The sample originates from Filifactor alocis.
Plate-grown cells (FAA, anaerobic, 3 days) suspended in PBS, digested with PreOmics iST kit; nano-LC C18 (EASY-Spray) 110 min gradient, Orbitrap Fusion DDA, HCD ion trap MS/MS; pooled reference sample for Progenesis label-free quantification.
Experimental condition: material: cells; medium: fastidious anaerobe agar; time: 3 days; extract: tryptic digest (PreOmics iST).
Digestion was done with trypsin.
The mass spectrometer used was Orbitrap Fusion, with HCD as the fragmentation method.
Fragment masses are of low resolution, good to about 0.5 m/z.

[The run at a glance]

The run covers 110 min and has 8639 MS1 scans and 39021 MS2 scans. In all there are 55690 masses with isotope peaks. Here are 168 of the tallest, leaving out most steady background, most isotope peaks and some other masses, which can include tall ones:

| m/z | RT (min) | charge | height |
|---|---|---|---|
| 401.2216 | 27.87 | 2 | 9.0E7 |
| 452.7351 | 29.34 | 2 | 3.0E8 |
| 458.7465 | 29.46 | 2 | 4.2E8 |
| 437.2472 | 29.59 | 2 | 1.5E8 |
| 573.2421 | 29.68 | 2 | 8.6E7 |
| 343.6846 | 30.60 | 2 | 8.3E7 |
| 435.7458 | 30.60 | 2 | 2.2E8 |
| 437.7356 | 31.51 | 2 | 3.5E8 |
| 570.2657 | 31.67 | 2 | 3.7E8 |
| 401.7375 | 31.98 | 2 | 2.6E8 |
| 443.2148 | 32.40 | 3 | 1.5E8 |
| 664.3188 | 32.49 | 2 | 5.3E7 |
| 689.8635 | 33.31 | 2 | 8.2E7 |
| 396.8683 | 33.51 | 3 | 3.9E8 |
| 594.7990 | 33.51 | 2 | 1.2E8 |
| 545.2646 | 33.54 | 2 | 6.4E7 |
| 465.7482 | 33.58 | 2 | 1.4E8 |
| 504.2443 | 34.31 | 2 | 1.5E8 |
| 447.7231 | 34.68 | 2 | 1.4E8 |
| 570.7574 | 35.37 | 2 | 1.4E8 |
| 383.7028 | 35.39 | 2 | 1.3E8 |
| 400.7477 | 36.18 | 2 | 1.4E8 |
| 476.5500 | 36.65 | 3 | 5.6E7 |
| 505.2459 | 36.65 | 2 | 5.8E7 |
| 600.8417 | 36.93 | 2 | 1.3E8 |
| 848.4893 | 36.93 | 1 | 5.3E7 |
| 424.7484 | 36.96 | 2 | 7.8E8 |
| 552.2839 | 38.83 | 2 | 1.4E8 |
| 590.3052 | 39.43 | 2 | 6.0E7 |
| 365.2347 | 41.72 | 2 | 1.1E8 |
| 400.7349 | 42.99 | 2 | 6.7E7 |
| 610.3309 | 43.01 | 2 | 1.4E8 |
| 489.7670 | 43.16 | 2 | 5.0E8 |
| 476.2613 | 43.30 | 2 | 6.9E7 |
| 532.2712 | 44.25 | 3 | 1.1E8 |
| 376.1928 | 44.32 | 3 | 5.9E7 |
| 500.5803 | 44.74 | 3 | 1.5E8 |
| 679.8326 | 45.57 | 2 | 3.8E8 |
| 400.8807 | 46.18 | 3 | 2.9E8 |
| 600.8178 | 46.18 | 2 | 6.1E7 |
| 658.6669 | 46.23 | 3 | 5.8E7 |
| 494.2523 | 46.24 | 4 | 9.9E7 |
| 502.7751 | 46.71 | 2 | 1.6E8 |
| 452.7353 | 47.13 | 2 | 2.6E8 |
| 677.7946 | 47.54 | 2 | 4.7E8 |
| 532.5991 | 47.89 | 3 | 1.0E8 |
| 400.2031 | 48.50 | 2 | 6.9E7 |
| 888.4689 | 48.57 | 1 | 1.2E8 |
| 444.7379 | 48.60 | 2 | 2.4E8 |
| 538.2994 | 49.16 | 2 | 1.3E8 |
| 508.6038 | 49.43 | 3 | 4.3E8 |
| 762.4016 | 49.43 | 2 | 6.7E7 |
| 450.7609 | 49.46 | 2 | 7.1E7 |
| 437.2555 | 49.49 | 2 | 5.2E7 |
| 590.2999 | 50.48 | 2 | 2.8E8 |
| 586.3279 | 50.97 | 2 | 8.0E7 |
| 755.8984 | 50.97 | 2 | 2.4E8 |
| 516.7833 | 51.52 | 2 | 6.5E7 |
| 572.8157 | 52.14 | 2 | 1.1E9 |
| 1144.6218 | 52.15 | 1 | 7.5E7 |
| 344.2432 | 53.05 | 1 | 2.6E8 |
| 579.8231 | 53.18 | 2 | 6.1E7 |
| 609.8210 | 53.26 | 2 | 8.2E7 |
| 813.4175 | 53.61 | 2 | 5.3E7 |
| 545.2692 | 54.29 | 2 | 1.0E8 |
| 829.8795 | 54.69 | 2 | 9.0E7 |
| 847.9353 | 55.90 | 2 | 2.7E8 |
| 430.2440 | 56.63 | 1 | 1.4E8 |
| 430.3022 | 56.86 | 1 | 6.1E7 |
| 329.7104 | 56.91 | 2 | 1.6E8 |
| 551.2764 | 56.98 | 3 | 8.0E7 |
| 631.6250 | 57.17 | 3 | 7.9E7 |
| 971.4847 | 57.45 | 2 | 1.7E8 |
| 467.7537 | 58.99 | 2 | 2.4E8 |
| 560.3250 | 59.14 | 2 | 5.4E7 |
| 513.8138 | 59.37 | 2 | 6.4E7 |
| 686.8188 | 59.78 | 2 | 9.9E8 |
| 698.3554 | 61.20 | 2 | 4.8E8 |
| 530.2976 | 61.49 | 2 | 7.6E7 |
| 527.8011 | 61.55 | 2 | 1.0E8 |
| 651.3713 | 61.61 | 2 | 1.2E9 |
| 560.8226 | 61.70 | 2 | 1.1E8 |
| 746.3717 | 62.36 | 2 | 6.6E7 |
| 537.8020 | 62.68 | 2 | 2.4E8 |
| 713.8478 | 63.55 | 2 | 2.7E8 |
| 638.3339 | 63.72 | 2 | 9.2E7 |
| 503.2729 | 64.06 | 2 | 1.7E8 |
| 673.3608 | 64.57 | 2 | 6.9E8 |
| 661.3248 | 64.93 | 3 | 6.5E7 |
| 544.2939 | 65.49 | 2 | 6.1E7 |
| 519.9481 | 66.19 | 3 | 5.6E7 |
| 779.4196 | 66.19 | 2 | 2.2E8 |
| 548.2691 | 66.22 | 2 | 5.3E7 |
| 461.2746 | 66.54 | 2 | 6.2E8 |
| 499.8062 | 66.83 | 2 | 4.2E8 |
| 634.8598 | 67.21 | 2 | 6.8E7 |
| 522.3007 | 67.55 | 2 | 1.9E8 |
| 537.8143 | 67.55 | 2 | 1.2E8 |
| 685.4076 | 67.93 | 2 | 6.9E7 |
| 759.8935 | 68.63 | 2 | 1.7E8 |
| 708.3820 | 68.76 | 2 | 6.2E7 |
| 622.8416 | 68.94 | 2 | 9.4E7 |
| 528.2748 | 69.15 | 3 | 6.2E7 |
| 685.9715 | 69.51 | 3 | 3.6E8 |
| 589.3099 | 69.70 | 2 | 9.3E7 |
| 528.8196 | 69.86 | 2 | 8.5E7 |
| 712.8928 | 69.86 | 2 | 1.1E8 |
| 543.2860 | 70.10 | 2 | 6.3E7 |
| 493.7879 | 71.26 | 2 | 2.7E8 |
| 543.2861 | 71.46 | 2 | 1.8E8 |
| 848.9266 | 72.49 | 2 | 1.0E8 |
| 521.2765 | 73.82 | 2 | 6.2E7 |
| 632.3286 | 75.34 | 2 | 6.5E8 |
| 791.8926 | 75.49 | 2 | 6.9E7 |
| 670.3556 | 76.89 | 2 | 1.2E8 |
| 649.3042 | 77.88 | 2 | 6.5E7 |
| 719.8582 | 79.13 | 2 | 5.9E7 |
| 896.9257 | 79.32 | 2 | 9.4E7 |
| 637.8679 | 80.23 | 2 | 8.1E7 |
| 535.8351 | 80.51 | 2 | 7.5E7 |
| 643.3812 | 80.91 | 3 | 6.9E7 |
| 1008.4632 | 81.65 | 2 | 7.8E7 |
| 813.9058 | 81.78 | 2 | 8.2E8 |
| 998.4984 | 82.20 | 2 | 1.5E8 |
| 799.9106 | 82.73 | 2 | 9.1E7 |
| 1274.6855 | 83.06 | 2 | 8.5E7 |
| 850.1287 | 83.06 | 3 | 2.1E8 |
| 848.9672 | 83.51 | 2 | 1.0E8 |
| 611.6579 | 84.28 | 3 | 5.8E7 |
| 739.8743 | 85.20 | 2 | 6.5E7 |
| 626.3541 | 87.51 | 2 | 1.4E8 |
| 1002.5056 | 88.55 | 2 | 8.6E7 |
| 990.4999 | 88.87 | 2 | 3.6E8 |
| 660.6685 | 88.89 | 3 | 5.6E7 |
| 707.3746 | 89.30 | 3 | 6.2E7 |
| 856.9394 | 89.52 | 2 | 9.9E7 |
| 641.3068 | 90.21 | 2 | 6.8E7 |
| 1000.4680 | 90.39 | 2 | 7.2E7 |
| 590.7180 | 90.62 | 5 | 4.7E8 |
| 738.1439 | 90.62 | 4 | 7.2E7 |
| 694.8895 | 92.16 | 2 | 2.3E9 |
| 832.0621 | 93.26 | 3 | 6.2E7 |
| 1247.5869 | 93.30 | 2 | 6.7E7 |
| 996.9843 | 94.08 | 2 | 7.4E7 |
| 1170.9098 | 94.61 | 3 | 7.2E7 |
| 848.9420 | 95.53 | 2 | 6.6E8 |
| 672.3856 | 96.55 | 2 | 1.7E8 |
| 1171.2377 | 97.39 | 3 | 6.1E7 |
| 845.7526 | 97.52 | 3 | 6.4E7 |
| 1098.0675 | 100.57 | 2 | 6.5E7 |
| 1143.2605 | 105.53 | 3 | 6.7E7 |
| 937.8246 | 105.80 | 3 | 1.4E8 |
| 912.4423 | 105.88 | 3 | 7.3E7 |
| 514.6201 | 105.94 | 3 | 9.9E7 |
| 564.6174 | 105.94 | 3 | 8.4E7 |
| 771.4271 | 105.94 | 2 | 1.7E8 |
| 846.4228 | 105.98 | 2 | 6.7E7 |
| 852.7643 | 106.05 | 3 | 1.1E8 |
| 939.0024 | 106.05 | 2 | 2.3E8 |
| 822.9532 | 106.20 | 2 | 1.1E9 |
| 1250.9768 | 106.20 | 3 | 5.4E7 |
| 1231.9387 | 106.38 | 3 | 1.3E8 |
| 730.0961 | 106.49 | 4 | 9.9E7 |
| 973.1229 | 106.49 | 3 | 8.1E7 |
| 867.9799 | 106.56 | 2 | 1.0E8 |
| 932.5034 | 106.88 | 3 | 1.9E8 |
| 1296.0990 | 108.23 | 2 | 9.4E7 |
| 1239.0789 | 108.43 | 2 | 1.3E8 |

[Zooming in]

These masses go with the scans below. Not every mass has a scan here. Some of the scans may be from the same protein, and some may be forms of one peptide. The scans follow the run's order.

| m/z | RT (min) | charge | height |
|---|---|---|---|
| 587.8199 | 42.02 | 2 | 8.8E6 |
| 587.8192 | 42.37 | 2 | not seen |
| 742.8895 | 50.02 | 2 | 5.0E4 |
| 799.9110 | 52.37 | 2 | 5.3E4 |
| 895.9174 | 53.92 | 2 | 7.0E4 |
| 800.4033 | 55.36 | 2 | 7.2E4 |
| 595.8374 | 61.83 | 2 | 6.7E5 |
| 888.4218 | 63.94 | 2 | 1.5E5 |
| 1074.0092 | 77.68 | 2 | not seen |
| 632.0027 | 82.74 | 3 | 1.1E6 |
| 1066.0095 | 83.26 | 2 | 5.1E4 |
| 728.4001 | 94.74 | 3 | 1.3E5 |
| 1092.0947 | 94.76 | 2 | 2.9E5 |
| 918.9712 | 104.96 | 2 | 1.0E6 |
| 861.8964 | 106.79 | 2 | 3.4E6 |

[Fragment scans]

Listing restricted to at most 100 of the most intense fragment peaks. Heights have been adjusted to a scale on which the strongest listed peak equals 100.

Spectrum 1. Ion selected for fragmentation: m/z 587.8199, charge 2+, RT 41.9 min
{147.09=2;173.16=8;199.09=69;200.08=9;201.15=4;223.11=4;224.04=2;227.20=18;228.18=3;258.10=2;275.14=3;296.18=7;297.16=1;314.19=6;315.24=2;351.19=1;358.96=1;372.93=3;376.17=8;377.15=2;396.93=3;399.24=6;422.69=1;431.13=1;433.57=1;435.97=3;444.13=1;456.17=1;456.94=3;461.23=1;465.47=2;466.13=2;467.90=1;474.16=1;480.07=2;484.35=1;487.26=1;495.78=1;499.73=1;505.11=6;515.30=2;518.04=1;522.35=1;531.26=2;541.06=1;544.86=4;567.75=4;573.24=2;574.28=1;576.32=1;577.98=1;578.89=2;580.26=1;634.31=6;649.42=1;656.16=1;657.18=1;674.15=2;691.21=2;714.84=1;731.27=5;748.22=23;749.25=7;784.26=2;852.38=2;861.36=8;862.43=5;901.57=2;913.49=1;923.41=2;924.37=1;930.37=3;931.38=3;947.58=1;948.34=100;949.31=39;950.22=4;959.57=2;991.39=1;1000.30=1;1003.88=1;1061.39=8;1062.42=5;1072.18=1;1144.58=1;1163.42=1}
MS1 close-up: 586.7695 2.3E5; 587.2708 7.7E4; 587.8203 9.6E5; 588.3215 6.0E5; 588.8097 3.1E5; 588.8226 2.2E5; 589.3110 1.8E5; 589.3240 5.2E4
What each peak is: 147.09 is y1 +K; 275.14 is y2 +Q; 376.17 is y3 +T; 505.11 is y4 +E; 634.31 is y5 +E; 748.22 is y6 +N; 861.36 is y7 +I; 948.34 is y8 +S; 1061.39 is y9 +I; 227.20 is b2 +II; 314.19 is b3 +S; 731.27 is y6-NH3; 930.37 is y8-H2O; 296.18 is b3-H2O; 199.09 is a2; 399.24 is a4; 377.15 is y3 iso1; 749.25 is y6 iso1; 862.43 is y7 iso1; 949.31 is y8 iso1; 1062.42 is y9 iso1
Matches:
1. IISINEETQK | almost certain
Protein: S1 RNA binding domain protein (HMPREF0389_01731, E8RKC9)

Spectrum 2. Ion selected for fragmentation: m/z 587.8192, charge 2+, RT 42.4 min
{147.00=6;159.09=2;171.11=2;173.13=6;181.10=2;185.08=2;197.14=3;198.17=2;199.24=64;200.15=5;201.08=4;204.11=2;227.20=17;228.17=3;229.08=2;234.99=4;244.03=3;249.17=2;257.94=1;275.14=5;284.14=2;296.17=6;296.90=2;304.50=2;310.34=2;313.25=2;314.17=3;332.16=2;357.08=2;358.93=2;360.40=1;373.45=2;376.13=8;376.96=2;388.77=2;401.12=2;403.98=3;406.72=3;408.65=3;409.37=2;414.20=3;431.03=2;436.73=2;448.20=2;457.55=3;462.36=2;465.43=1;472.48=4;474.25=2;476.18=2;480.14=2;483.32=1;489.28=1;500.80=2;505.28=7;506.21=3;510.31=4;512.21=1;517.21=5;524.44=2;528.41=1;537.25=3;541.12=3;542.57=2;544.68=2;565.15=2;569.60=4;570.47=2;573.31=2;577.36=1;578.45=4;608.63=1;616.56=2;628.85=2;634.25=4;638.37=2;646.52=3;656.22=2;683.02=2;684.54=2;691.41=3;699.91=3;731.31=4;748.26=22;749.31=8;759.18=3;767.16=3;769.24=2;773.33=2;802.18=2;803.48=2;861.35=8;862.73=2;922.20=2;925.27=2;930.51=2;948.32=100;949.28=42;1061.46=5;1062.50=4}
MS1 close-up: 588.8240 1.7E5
Same precursor as scan 1 and at about the same time. Recurring here: that scan's y2, y3, y4, y5, y6, y7, y8 and y9.
What each peak is: 147.00 is y1 +K; 275.14 is y2 +Q; 376.13 is y3 +T; 505.28 is y4 +E; 634.25 is y5 +E; 748.26 is y6 +N; 861.35 is y7 +I; 948.32 is y8 +S; 1061.46 is y9 +I; 227.20 is b2 +II; 314.17 is b3 +S; 731.31 is y6-NH3; 296.17 is b3-H2O; 199.24 is a2; 376.96 is y3 iso1; 506.21 is y4 iso1; 749.31 is y6 iso1; 949.28 is y8 iso1; 1062.50 is y9 iso1
Matches:
1. IISINEETQK | almost certain
Protein: S1 RNA binding domain protein (HMPREF0389_01731, E8RKC9)

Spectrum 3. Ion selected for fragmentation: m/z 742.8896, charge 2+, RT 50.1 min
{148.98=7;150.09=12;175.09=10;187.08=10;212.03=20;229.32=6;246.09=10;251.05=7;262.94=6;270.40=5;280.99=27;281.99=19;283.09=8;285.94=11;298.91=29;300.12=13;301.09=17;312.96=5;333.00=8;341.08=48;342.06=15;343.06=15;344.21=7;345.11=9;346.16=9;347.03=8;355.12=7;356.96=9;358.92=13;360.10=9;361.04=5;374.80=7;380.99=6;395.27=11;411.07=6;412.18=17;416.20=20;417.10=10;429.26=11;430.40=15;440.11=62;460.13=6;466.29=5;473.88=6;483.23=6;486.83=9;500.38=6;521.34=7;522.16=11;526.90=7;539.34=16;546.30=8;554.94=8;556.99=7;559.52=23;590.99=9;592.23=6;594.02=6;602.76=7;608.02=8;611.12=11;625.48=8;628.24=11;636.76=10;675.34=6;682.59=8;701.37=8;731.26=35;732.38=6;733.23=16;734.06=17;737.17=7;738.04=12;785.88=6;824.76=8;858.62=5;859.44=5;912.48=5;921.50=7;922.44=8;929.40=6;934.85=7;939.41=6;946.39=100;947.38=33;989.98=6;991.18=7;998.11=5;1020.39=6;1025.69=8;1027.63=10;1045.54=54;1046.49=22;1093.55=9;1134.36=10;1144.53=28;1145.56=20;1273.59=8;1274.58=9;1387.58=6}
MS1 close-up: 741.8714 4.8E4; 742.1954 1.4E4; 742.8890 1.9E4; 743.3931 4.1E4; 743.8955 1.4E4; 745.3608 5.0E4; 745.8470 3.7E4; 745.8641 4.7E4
What each peak is: 175.09 is y1 +R; 246.09 is y2 +A; 460.13 is y4 +IT; 731.26 is y7 +GDV; 430.40 is y8++ +Q; 946.39 is y9 +S; 473.88 is y9++; 1045.54 is y10 +V; 1144.53 is y11 +V; 1273.59 is y12 +E; 1387.58 is y13 +N; 212.03 is b2 +PN; 341.08 is b3 +E; 440.11 is b4 +V; 539.34 is b5 +V; 929.40 is y9-NH3; 521.34 is b5-H2O; 522.16 is b5-NH3; 412.18 is a4; 734.06 is p-H2O++; 732.38 is y7 iso1; 947.38 is y9 iso1; 1046.49 is y10 iso1; 1145.56 is y11 iso1
Matches:
1. PNEVVSQGDVITAR | almost certain
Protein: S1 RNA binding domain protein (HMPREF0389_01731, E8RKC9)

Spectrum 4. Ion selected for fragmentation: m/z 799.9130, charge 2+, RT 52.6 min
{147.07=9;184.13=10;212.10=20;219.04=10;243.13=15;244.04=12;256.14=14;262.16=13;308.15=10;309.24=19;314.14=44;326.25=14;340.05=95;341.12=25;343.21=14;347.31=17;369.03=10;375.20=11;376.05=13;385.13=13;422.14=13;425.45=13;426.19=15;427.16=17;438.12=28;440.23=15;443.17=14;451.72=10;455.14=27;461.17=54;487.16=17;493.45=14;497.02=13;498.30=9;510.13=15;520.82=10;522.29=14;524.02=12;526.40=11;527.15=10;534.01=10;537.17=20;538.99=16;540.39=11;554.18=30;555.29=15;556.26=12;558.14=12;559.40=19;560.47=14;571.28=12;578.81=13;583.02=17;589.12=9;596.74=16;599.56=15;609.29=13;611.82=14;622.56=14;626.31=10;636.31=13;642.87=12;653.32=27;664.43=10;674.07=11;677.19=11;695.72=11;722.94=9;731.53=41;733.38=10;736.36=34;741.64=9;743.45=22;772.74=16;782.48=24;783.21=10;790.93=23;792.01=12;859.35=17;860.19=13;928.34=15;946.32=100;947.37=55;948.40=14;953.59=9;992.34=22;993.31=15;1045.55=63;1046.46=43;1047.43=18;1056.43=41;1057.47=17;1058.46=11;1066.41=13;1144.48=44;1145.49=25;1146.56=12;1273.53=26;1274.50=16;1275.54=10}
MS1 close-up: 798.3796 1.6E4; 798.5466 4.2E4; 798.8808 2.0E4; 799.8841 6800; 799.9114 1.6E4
Relative to scan 3, this peptide measures about 114.05 Da heavier. Recurring here: scan 3's y7, y9, y10, y11 and y12. Shifted by that mass: scan 3's b2 to 326.25 (b3 here), b3 to 455.14 (b4 here), b4 to 554.18 (b5 here), b5 to 653.32 (b6 here).
What each peak is: 347.31 is y3 +TAR; 559.40 is y5 +VI; 731.53 is y7 +GD; 859.35 is y8 +Q; 946.32 is y9 +S; 1045.55 is y10 +V; 1144.48 is y11 +V; 1273.53 is y12 +E; 212.10 is b2 +NP; 326.25 is b3 +N; 455.14 is b4 +E; 554.18 is b5 +V; 653.32 is b6 +V; 308.15 is b3-H2O; 309.24 is b3-NH3; 438.12 is b4-NH3; 537.17 is b5-NH3; 636.31 is b6-NH3; 184.13 is a2; 427.16 is a4; 790.93 is p-H2O++; 947.37 is y9 iso1; 1046.46 is y10 iso1; 1145.49 is y11 iso1; 1274.50 is y12 iso1
Matches:
1. NPNEVVSQGDVITAR | almost certain
Protein: S1 RNA binding domain protein (HMPREF0389_01731, E8RKC9)

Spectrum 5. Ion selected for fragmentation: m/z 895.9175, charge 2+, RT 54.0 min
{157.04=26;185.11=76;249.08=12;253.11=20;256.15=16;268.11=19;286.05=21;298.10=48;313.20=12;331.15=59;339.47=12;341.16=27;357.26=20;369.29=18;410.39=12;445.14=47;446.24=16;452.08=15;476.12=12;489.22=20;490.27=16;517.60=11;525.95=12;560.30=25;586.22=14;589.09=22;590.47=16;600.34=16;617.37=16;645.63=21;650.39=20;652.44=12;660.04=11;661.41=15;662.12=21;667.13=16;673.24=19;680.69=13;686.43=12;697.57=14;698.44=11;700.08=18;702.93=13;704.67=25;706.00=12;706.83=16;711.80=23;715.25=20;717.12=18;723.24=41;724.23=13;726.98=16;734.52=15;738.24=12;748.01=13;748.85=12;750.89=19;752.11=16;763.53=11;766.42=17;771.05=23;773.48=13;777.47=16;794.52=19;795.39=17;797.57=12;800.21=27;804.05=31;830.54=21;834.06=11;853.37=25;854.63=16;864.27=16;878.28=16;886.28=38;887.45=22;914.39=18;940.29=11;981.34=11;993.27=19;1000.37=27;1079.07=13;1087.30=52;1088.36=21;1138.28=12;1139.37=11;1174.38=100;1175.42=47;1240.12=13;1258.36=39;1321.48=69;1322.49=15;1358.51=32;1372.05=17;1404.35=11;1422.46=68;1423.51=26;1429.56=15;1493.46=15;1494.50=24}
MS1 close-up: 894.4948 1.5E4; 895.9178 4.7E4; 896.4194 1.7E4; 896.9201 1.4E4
What each peak is: 331.15 is y3 +PSK; 445.14 is y4 +N; 560.30 is y5 +D; 723.24 is y6 +Y; 886.28 is y7 +Y; 1000.37 is y8 +N; 1087.30 is y9 +S; 1174.38 is y10 +S; 1321.48 is y11 +M(+15.99); 661.41 is y11++; 1422.46 is y12 +T; 711.80 is y12++; 1493.46 is y13 +A; 804.05 is y14++ +L; 185.11 is b2 +IA; 298.10 is b3 +L; 369.29 is b4 +A; 617.37 is b6 +TM(+15.99); 157.04 is a2; 341.16 is a4; 446.24 is y4 iso1; 724.23 is y6 iso1; 887.45 is y7 iso1; 1088.36 is y9 iso1; 1175.42 is y10 iso1; 1322.49 is y11 iso1; 1423.51 is y12 iso1
Matches:
1. IALATM(+15.99)SSNYYDNPSK | almost certain
Protein: UDP-N-acetylmuramoyl-L-alanyl-D-glutamate--2, 6-diaminopimelate ligase (murE, D6GSN8)

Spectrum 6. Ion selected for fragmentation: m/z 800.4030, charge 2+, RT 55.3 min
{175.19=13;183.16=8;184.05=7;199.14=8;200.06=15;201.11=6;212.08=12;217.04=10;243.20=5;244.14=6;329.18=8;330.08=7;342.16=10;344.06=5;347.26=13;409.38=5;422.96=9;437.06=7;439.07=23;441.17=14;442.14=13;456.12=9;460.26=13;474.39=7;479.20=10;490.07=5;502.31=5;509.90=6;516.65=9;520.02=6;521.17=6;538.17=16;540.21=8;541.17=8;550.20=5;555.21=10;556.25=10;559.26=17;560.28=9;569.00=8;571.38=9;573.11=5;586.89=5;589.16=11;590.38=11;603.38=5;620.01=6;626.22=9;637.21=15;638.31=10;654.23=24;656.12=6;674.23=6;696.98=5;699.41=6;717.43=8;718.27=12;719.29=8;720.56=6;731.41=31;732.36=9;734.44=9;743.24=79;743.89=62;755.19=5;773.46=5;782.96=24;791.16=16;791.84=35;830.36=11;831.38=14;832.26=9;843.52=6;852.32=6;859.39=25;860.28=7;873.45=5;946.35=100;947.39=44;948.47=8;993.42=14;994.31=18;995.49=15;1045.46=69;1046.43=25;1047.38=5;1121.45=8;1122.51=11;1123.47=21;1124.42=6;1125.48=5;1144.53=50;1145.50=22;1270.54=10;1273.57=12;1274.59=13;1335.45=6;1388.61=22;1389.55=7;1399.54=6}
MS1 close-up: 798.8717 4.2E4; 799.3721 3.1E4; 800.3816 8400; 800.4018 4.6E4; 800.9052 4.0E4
Relative to scan 4, the neutral mass is about 0.98 Da heavier. The peaks in common include that scan's y3, y5, y7, y8, y9, y10, y11 and y12.
What each peak is: 347.26 is y3 +TAR; 460.26 is y4 +I; 559.26 is y5 +V; 674.23 is y6 +D; 731.41 is y7 +G; 859.39 is y8 +Q; 946.35 is y9 +S; 1045.46 is y10 +V; 1144.53 is y11 +V; 1273.57 is y12 +E; 1388.61 is y13 +N(+0.98); 743.24 is y14++ +P; 212.08 is b2 +NP; 456.12 is b4 +N(+0.98)E; 555.21 is b5 +V; 654.23 is b6 +V; 439.07 is b4-NH3; 538.17 is b5-NH3; 637.21 is b6-NH3; 852.32 is b8-NH3; 1122.51 is b11-H2O; 1123.47 is b11-NH3; 626.22 is a6; 791.16 is p-H2O++; 732.36 is y7 iso1; 860.28 is y8 iso1; 947.39 is y9 iso1; 1046.43 is y10 iso1; 1124.42 is b11-NH3 iso1; 1145.50 is y11 iso1; 1389.55 is y13 iso1
Matches:
1. NPN(+0.98)EVVSQGDVITAR | highly likely
Protein: S1 RNA binding domain protein (HMPREF0389_01731, E8RKC9)

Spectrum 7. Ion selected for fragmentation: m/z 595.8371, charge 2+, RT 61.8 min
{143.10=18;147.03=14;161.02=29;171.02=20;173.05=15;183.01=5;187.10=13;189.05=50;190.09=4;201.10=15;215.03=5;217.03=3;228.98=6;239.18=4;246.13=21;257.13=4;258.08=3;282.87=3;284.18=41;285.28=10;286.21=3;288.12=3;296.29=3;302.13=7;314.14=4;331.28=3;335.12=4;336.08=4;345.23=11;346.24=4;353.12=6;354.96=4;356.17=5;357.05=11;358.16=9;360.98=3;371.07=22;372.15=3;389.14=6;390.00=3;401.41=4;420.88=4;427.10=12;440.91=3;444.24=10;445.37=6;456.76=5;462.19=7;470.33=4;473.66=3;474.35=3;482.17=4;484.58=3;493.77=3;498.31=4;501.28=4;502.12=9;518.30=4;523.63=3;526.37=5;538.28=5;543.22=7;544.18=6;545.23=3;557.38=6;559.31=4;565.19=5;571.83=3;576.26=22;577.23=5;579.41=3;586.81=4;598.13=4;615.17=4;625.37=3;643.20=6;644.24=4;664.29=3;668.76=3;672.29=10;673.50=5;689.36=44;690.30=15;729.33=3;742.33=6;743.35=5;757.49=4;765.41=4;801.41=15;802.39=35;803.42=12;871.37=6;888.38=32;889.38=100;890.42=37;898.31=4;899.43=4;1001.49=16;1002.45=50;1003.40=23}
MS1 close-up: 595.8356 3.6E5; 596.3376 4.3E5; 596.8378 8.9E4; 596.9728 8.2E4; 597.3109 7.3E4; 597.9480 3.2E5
What each peak is: 147.03 is y1 +K; 246.13 is y2 +V; 462.19 is y4 +SE; 576.26 is y5 +N; 689.36 is y6 +L; 345.23 is y6++; 802.39 is y7 +L; 889.38 is y8 +S; 1002.45 is y9 +L; 189.05 is b2 +ST; 302.13 is b3 +L; 389.14 is b4 +S; 729.33 is b7 +LLN; 444.24 is y4-H2O; 672.29 is y6-NH3; 171.02 is b2-H2O; 284.18 is b3-H2O; 371.07 is b4-H2O; 161.02 is a2; 502.12 is b5 or y9++; 577.23 is y5 iso1; 690.30 is y6 iso1; 803.42 is y7 iso1; 890.42 is y8 iso1; 1003.40 is y9 iso1
Matches:
1. STLSLLNSEVK | almost certain
Protein: UDP-N-acetylmuramoyl-L-alanyl-D-glutamate--2, 6-diaminopimelate ligase (murE, D6GSN8)

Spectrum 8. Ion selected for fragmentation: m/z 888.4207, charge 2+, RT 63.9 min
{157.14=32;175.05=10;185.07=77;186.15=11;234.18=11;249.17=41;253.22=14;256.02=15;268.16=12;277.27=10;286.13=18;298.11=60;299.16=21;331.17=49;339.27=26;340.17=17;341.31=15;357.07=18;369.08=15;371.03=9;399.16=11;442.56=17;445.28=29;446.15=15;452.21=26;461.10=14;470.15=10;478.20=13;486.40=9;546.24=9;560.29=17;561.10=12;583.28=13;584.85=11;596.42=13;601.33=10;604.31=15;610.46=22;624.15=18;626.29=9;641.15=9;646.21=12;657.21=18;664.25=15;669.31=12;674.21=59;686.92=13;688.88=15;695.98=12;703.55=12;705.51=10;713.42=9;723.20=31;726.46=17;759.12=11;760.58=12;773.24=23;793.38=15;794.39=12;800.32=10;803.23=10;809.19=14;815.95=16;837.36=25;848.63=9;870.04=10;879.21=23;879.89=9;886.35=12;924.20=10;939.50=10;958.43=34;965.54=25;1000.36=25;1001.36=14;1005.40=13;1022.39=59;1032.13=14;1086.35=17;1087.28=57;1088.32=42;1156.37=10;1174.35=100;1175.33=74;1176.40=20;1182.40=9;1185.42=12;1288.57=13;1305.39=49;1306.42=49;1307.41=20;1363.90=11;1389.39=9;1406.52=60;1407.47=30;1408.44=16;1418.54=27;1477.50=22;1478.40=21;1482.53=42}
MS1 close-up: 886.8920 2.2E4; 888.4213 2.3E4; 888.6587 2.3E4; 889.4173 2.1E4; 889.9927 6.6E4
What each peak is: 234.18 is y2 +SK; 331.17 is y3 +P; 445.28 is y4 +N; 560.29 is y5 +D; 723.20 is y6 +Y; 886.35 is y7 +Y; 1000.36 is y8 +N; 1087.28 is y9 +S; 1174.35 is y10 +S; 1305.39 is y11 +M; 1406.52 is y12 +T; 1477.50 is y13 +A; 185.07 is b2 +IA; 298.11 is b3 +L; 369.08 is b4 +A; 470.15 is b5 +T; 601.33 is b6 +M; 1156.37 is y10-H2O; 452.21 is b5-H2O; 583.28 is b6-H2O; 157.14 is a2; 1001.36 is y8 iso1; 1088.32 is y9 iso1; 1175.33 is y10 iso1; 1306.42 is y11 iso1; 1407.47 is y12 iso1; 1478.40 is y13 iso1
Matches:
1. IALATMSSNYYDNPSK at M+1 | almost certain
Protein: UDP-N-acetylmuramoyl-L-alanyl-D-glutamate--2, 6-diaminopimelate ligase (murE, D6GSN8)

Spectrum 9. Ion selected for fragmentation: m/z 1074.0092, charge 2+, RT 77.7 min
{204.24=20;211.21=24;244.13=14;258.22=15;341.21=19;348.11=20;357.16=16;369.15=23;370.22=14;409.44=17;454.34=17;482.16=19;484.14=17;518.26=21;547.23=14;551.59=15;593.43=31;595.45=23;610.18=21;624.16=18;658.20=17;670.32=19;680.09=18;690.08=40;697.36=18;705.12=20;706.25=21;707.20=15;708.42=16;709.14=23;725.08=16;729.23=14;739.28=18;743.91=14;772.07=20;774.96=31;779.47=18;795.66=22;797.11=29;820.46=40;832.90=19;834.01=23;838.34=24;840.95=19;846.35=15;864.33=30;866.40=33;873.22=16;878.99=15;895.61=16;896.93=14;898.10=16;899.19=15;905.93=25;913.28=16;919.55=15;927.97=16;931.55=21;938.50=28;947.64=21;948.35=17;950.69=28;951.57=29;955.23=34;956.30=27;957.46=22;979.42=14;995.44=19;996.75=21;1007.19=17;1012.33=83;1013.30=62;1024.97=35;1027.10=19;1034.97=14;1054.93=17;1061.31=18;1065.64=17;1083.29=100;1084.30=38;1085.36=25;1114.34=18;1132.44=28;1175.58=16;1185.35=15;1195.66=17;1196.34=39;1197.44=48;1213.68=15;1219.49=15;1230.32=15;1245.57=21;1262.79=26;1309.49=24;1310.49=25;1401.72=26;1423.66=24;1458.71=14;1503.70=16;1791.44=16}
What each peak is: 204.24 is y2 +GK; 348.11 is y4 +SG; 610.18 is y6 +M(+15.99)D; 955.23 is y9 +C(+57.02)QG; 1012.33 is y10 +G; 1083.29 is y11 +A; 1196.34 is y12 +L; 1309.49 is y13 +L; 357.16 is b3 +EVQ; 454.34 is b4 +P; 725.08 is b7 +GDV; 838.34 is b8 +I; 951.57 is b9 +L; 820.46 is b8-H2O; 1175.58 is b12-NH3; 697.36 is a7; 1013.30 is y10 iso1; 1084.30 is y11 iso1; 1310.49 is y13 iso1
Matches:
1. EVQPGDVILLAGC(+57.02)QGM(+15.99)DSGGK | almost certain
Protein: UDP-N-acetylmuramoyl-L-alanyl-D-glutamate--2, 6-diaminopimelate ligase (murE, D6GSN8)

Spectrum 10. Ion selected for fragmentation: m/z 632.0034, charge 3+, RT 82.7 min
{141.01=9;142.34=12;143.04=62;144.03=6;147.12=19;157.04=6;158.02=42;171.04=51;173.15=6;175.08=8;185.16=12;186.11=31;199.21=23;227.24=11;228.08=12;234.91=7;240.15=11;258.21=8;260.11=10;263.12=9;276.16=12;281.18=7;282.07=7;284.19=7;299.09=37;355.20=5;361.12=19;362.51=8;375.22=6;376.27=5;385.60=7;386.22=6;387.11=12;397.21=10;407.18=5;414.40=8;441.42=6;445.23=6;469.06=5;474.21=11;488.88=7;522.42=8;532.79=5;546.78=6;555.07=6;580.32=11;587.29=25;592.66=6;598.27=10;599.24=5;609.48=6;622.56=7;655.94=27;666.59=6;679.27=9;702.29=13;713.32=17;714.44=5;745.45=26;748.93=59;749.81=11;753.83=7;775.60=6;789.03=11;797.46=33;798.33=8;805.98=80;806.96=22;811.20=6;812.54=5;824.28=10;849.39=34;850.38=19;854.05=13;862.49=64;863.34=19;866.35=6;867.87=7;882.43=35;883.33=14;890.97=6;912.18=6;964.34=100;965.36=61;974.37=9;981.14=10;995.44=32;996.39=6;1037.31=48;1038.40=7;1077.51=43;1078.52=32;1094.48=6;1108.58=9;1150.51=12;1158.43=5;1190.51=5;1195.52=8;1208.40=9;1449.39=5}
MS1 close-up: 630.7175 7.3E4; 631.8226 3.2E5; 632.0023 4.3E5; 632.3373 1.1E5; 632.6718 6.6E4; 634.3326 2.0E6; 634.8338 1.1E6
What each peak is: 147.12 is y1 +K; 276.16 is y2 +E; 745.45 is y6; 882.43 is y7 +H; 995.44 is y8 +L; 1108.58 is y9 +L; 555.07 is y9++; 1195.52 is y10 +S; 598.27 is y10++; 655.94 is y11++ +D; 713.32 is y12++ +D; 748.93 is y13++ +A; 805.98 is y14++ +N; 862.49 is y15++ +I; 912.18 is y16++ +V; 171.04 is b2 +AV; 284.19 is b3 +I; 469.06 is b5 +NA; 258.21 is y2-H2O; 386.22 is y3-H2O; 387.11 is y3-NH3; 143.04 is a2; 883.33 is y7 iso1; 996.39 is y8 iso1
Matches:
1. AVINADDSLLHDLIQEK | almost certain
Protein: UDP-N-acetylmuramoyl-L-alanyl-D-glutamate--2, 6-diaminopimelate ligase (murE, D6GSN8)

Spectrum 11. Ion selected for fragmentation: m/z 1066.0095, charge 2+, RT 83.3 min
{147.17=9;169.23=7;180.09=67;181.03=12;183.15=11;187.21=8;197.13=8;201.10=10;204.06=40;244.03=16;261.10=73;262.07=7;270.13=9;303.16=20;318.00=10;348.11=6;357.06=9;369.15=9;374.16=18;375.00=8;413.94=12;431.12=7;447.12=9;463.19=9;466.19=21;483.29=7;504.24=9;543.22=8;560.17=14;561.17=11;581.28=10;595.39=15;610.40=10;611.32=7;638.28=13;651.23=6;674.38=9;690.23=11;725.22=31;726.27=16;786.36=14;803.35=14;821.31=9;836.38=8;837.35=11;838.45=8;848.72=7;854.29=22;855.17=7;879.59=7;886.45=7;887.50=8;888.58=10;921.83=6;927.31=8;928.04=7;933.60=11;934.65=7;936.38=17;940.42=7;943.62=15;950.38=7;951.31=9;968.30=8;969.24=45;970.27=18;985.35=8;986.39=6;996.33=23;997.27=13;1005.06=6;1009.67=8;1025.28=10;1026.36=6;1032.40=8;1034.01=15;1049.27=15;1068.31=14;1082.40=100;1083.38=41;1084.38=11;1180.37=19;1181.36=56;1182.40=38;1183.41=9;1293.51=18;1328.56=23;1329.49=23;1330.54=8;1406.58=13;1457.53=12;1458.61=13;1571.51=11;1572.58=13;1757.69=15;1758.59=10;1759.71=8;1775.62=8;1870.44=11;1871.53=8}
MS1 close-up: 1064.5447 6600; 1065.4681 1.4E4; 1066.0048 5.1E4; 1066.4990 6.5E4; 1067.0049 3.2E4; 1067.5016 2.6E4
Compared with scan 9, this peptide measures about 16.00 Da lighter. Recurring here: that scan's b3, b7, b9, y2 and y4. Moved by the same mass: that scan's y10 to 996.33, y12 to 1180.37, y13 to 1293.51.
What each peak is: 147.17 is y1 +K; 204.06 is y2 +G; 261.10 is y3 +G; 348.11 is y4 +S; 463.19 is y5 +D; 651.23 is y7 +GM; 996.33 is y10 +GC(+57.02)Q; 1180.37 is y12 +LA; 1293.51 is y13 +L; 1406.58 is y14 +I; 357.06 is b3 +EVQ; 725.22 is b7; 951.31 is b9 +IL; 244.03 is y3-NH3; 821.31 is b8-NH3; 201.10 is a2; 483.29 is a5; 726.27 is b7 iso1; 997.27 is y10 iso1
Matches:
1. EVQPGDVILLAGC(+57.02)QGMDSGGK | almost certain
Protein: UDP-N-acetylmuramoyl-L-alanyl-D-glutamate--2, 6-diaminopimelate ligase (murE, D6GSN8)

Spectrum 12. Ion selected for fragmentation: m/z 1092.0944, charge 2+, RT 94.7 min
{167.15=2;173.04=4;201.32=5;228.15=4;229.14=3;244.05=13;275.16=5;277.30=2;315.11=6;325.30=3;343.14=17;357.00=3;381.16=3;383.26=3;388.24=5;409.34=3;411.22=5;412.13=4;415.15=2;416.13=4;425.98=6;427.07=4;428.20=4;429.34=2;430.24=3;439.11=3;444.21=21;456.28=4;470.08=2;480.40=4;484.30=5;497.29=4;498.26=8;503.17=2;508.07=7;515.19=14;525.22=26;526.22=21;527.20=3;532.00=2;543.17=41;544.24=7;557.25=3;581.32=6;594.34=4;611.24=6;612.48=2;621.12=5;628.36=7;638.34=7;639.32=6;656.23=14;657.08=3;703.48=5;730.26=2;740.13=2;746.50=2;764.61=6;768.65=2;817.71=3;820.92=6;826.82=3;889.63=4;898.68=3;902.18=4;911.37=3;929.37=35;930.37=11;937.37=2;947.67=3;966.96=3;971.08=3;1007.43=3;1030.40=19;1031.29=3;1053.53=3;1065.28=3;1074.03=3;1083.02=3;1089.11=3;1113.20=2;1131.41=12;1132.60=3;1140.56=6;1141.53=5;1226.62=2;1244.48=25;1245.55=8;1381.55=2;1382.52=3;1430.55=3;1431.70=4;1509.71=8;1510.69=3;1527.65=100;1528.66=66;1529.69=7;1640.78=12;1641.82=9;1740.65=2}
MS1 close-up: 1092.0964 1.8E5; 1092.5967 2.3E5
What each peak is: 275.16 is y2 +QK; 388.24 is y3 +L; 503.17 is y4 +D; 929.37 is y8; 1030.40 is y9 +T; 1131.41 is y10 +T; 1244.48 is y11 +L; 1527.65 is y14 +PSV; 1640.78 is y15 +I; 820.92 is y15++; 315.11 is b3 +SLN; 444.21 is b4 +E; 543.17 is b5 +V; 656.23 is b6 +I; 1509.71 is y14-H2O; 425.98 is b4-H2O; 525.22 is b5-H2O; 638.34 is b6-H2O; 173.04 is a2; 416.13 is a4; 515.19 is a5; 1083.02 is p-H2O++; 544.24 is b5 iso1; 657.08 is b6 iso1; 930.37 is y8 iso1; 1031.29 is y9 iso1; 1132.60 is y10 iso1; 1245.55 is y11 iso1; 1528.66 is y14 iso1; 1641.82 is y15 iso1
Matches:
1. SLNEVIPSVLTTPESLDLQK | almost certain
Protein: UDP-N-acetylmuramoyl-L-alanyl-D-glutamate--2, 6-diaminopimelate ligase (murE, D6GSN8)

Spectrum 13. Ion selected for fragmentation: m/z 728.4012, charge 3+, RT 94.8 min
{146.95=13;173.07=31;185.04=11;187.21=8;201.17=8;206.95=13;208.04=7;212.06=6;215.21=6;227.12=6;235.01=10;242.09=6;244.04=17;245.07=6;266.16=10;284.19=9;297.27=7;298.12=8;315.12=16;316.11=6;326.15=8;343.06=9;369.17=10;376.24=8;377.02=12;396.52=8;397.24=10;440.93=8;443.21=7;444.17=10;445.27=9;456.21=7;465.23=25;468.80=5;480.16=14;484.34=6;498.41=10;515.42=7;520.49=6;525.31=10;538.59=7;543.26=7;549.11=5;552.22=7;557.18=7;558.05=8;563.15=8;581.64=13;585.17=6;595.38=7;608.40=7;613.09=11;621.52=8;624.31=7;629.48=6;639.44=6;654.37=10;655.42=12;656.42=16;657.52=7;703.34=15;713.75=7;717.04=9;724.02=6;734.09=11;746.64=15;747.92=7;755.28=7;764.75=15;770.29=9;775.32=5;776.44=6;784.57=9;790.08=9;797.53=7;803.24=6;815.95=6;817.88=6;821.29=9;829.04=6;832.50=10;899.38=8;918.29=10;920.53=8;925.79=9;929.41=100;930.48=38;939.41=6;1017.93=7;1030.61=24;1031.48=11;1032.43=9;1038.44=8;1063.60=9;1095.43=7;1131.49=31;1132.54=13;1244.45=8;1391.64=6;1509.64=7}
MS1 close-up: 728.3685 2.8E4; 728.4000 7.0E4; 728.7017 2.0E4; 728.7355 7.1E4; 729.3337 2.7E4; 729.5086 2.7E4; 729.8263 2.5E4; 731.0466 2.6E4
The same neutral mass as scan 12, in a different charge state and at about the same time. Shared peaks include that scan's b3, b4, b5, b6, y8, y9, y10 and y15++.
What each peak is: 146.95 is y1 +K; 703.34 is y6; 929.41 is y8 +PE; 465.23 is y8++; 1030.61 is y9 +T; 1131.49 is y10 +T; 764.75 is y14++; 821.29 is y15++ +I; 201.17 is b2 +SL; 315.12 is b3 +N; 444.17 is b4 +E; 543.26 is b5 +V; 656.42 is b6 +I; 939.41 is b9 +PSV; 784.57 is b15++; 298.12 is b3-NH3; 525.31 is b5-H2O; 775.32 is b15-H2O++; 173.07 is a2; 657.52 is b6 iso1; 930.48 is y8 iso1; 1031.48 is y9 iso1; 1132.54 is y10 iso1
Matches:
1. SLNEVIPSVLTTPESLDLQK | almost certain
Protein: UDP-N-acetylmuramoyl-L-alanyl-D-glutamate--2, 6-diaminopimelate ligase (murE, D6GSN8)

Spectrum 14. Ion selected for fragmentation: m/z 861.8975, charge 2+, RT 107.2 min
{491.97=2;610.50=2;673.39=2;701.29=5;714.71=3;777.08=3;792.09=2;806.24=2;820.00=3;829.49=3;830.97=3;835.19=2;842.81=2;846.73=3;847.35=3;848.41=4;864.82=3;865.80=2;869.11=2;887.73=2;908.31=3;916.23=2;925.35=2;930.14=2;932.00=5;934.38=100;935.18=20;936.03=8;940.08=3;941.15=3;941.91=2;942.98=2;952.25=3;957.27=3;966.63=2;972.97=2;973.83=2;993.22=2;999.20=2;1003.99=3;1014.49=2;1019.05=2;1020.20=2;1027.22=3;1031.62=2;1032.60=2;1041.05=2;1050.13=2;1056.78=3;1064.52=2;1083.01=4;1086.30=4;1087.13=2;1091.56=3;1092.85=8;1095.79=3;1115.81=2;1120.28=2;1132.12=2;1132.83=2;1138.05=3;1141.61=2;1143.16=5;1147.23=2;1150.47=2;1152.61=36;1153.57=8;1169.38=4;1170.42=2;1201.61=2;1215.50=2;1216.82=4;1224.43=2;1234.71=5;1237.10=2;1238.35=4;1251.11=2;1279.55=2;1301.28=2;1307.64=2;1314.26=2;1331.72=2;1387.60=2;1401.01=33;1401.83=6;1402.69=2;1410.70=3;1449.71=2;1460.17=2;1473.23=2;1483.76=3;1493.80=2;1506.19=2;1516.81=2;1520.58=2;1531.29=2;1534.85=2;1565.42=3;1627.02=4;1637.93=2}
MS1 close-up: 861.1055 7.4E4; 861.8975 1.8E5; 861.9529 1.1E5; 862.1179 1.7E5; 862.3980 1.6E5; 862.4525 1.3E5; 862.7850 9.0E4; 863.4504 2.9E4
What each peak is: none
Matches: not identified

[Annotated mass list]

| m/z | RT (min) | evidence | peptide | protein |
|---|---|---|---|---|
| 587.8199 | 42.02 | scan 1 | IISINEETQK | S1 RNA binding domain protein (E8RKC9) |
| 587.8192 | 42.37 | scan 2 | IISINEETQK | S1 RNA binding domain protein (E8RKC9) |
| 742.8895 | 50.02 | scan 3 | PNEVVSQGDVITAR | S1 RNA binding domain protein (E8RKC9) |
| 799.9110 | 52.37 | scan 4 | NPNEVVSQGDVITAR | S1 RNA binding domain protein (E8RKC9) |
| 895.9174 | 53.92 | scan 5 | IALATM(+15.99)SSNYYDNPSK | murE |
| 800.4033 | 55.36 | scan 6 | NPN(+0.98)EVVSQGDVITAR | S1 RNA binding domain protein (E8RKC9) |
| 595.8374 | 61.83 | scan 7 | STLSLLNSEVK | murE |
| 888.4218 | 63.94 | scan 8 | IALATMSSNYYDNPSK at M+1 | murE |
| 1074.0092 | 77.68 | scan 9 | EVQPGDVILLAGC(+57.02)QGM(+15.99)DSGGK | murE |
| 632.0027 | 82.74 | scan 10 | AVINADDSLLHDLIQEK | murE |
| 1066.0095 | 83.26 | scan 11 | EVQPGDVILLAGC(+57.02)QGMDSGGK | murE |
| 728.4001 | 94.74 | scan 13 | SLNEVIPSVLTTPESLDLQK | murE |
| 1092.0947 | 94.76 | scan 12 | SLNEVIPSVLTTPESLDLQK | murE |
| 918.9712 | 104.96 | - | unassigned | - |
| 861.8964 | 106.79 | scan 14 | unassigned | - |

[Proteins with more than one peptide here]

- Scans 1, 2, 3, 4 and 6: 3 peptides of S1 RNA binding domain protein (HMPREF0389_01731, E8RKC9). These scans cover residues 313-337 of its 394 residues.
- Scans 5, 7, 8, 9, 10, 11, 12 and 13: 5 peptides of UDP-N-acetylmuramoyl-L-alanyl-D-glutamate--2, 6-diaminopimelate ligase (murE, D6GSN8). These scans cover residues 85-100, 141-160, 231-247, 286-296 and 461-481 of its 510 residues.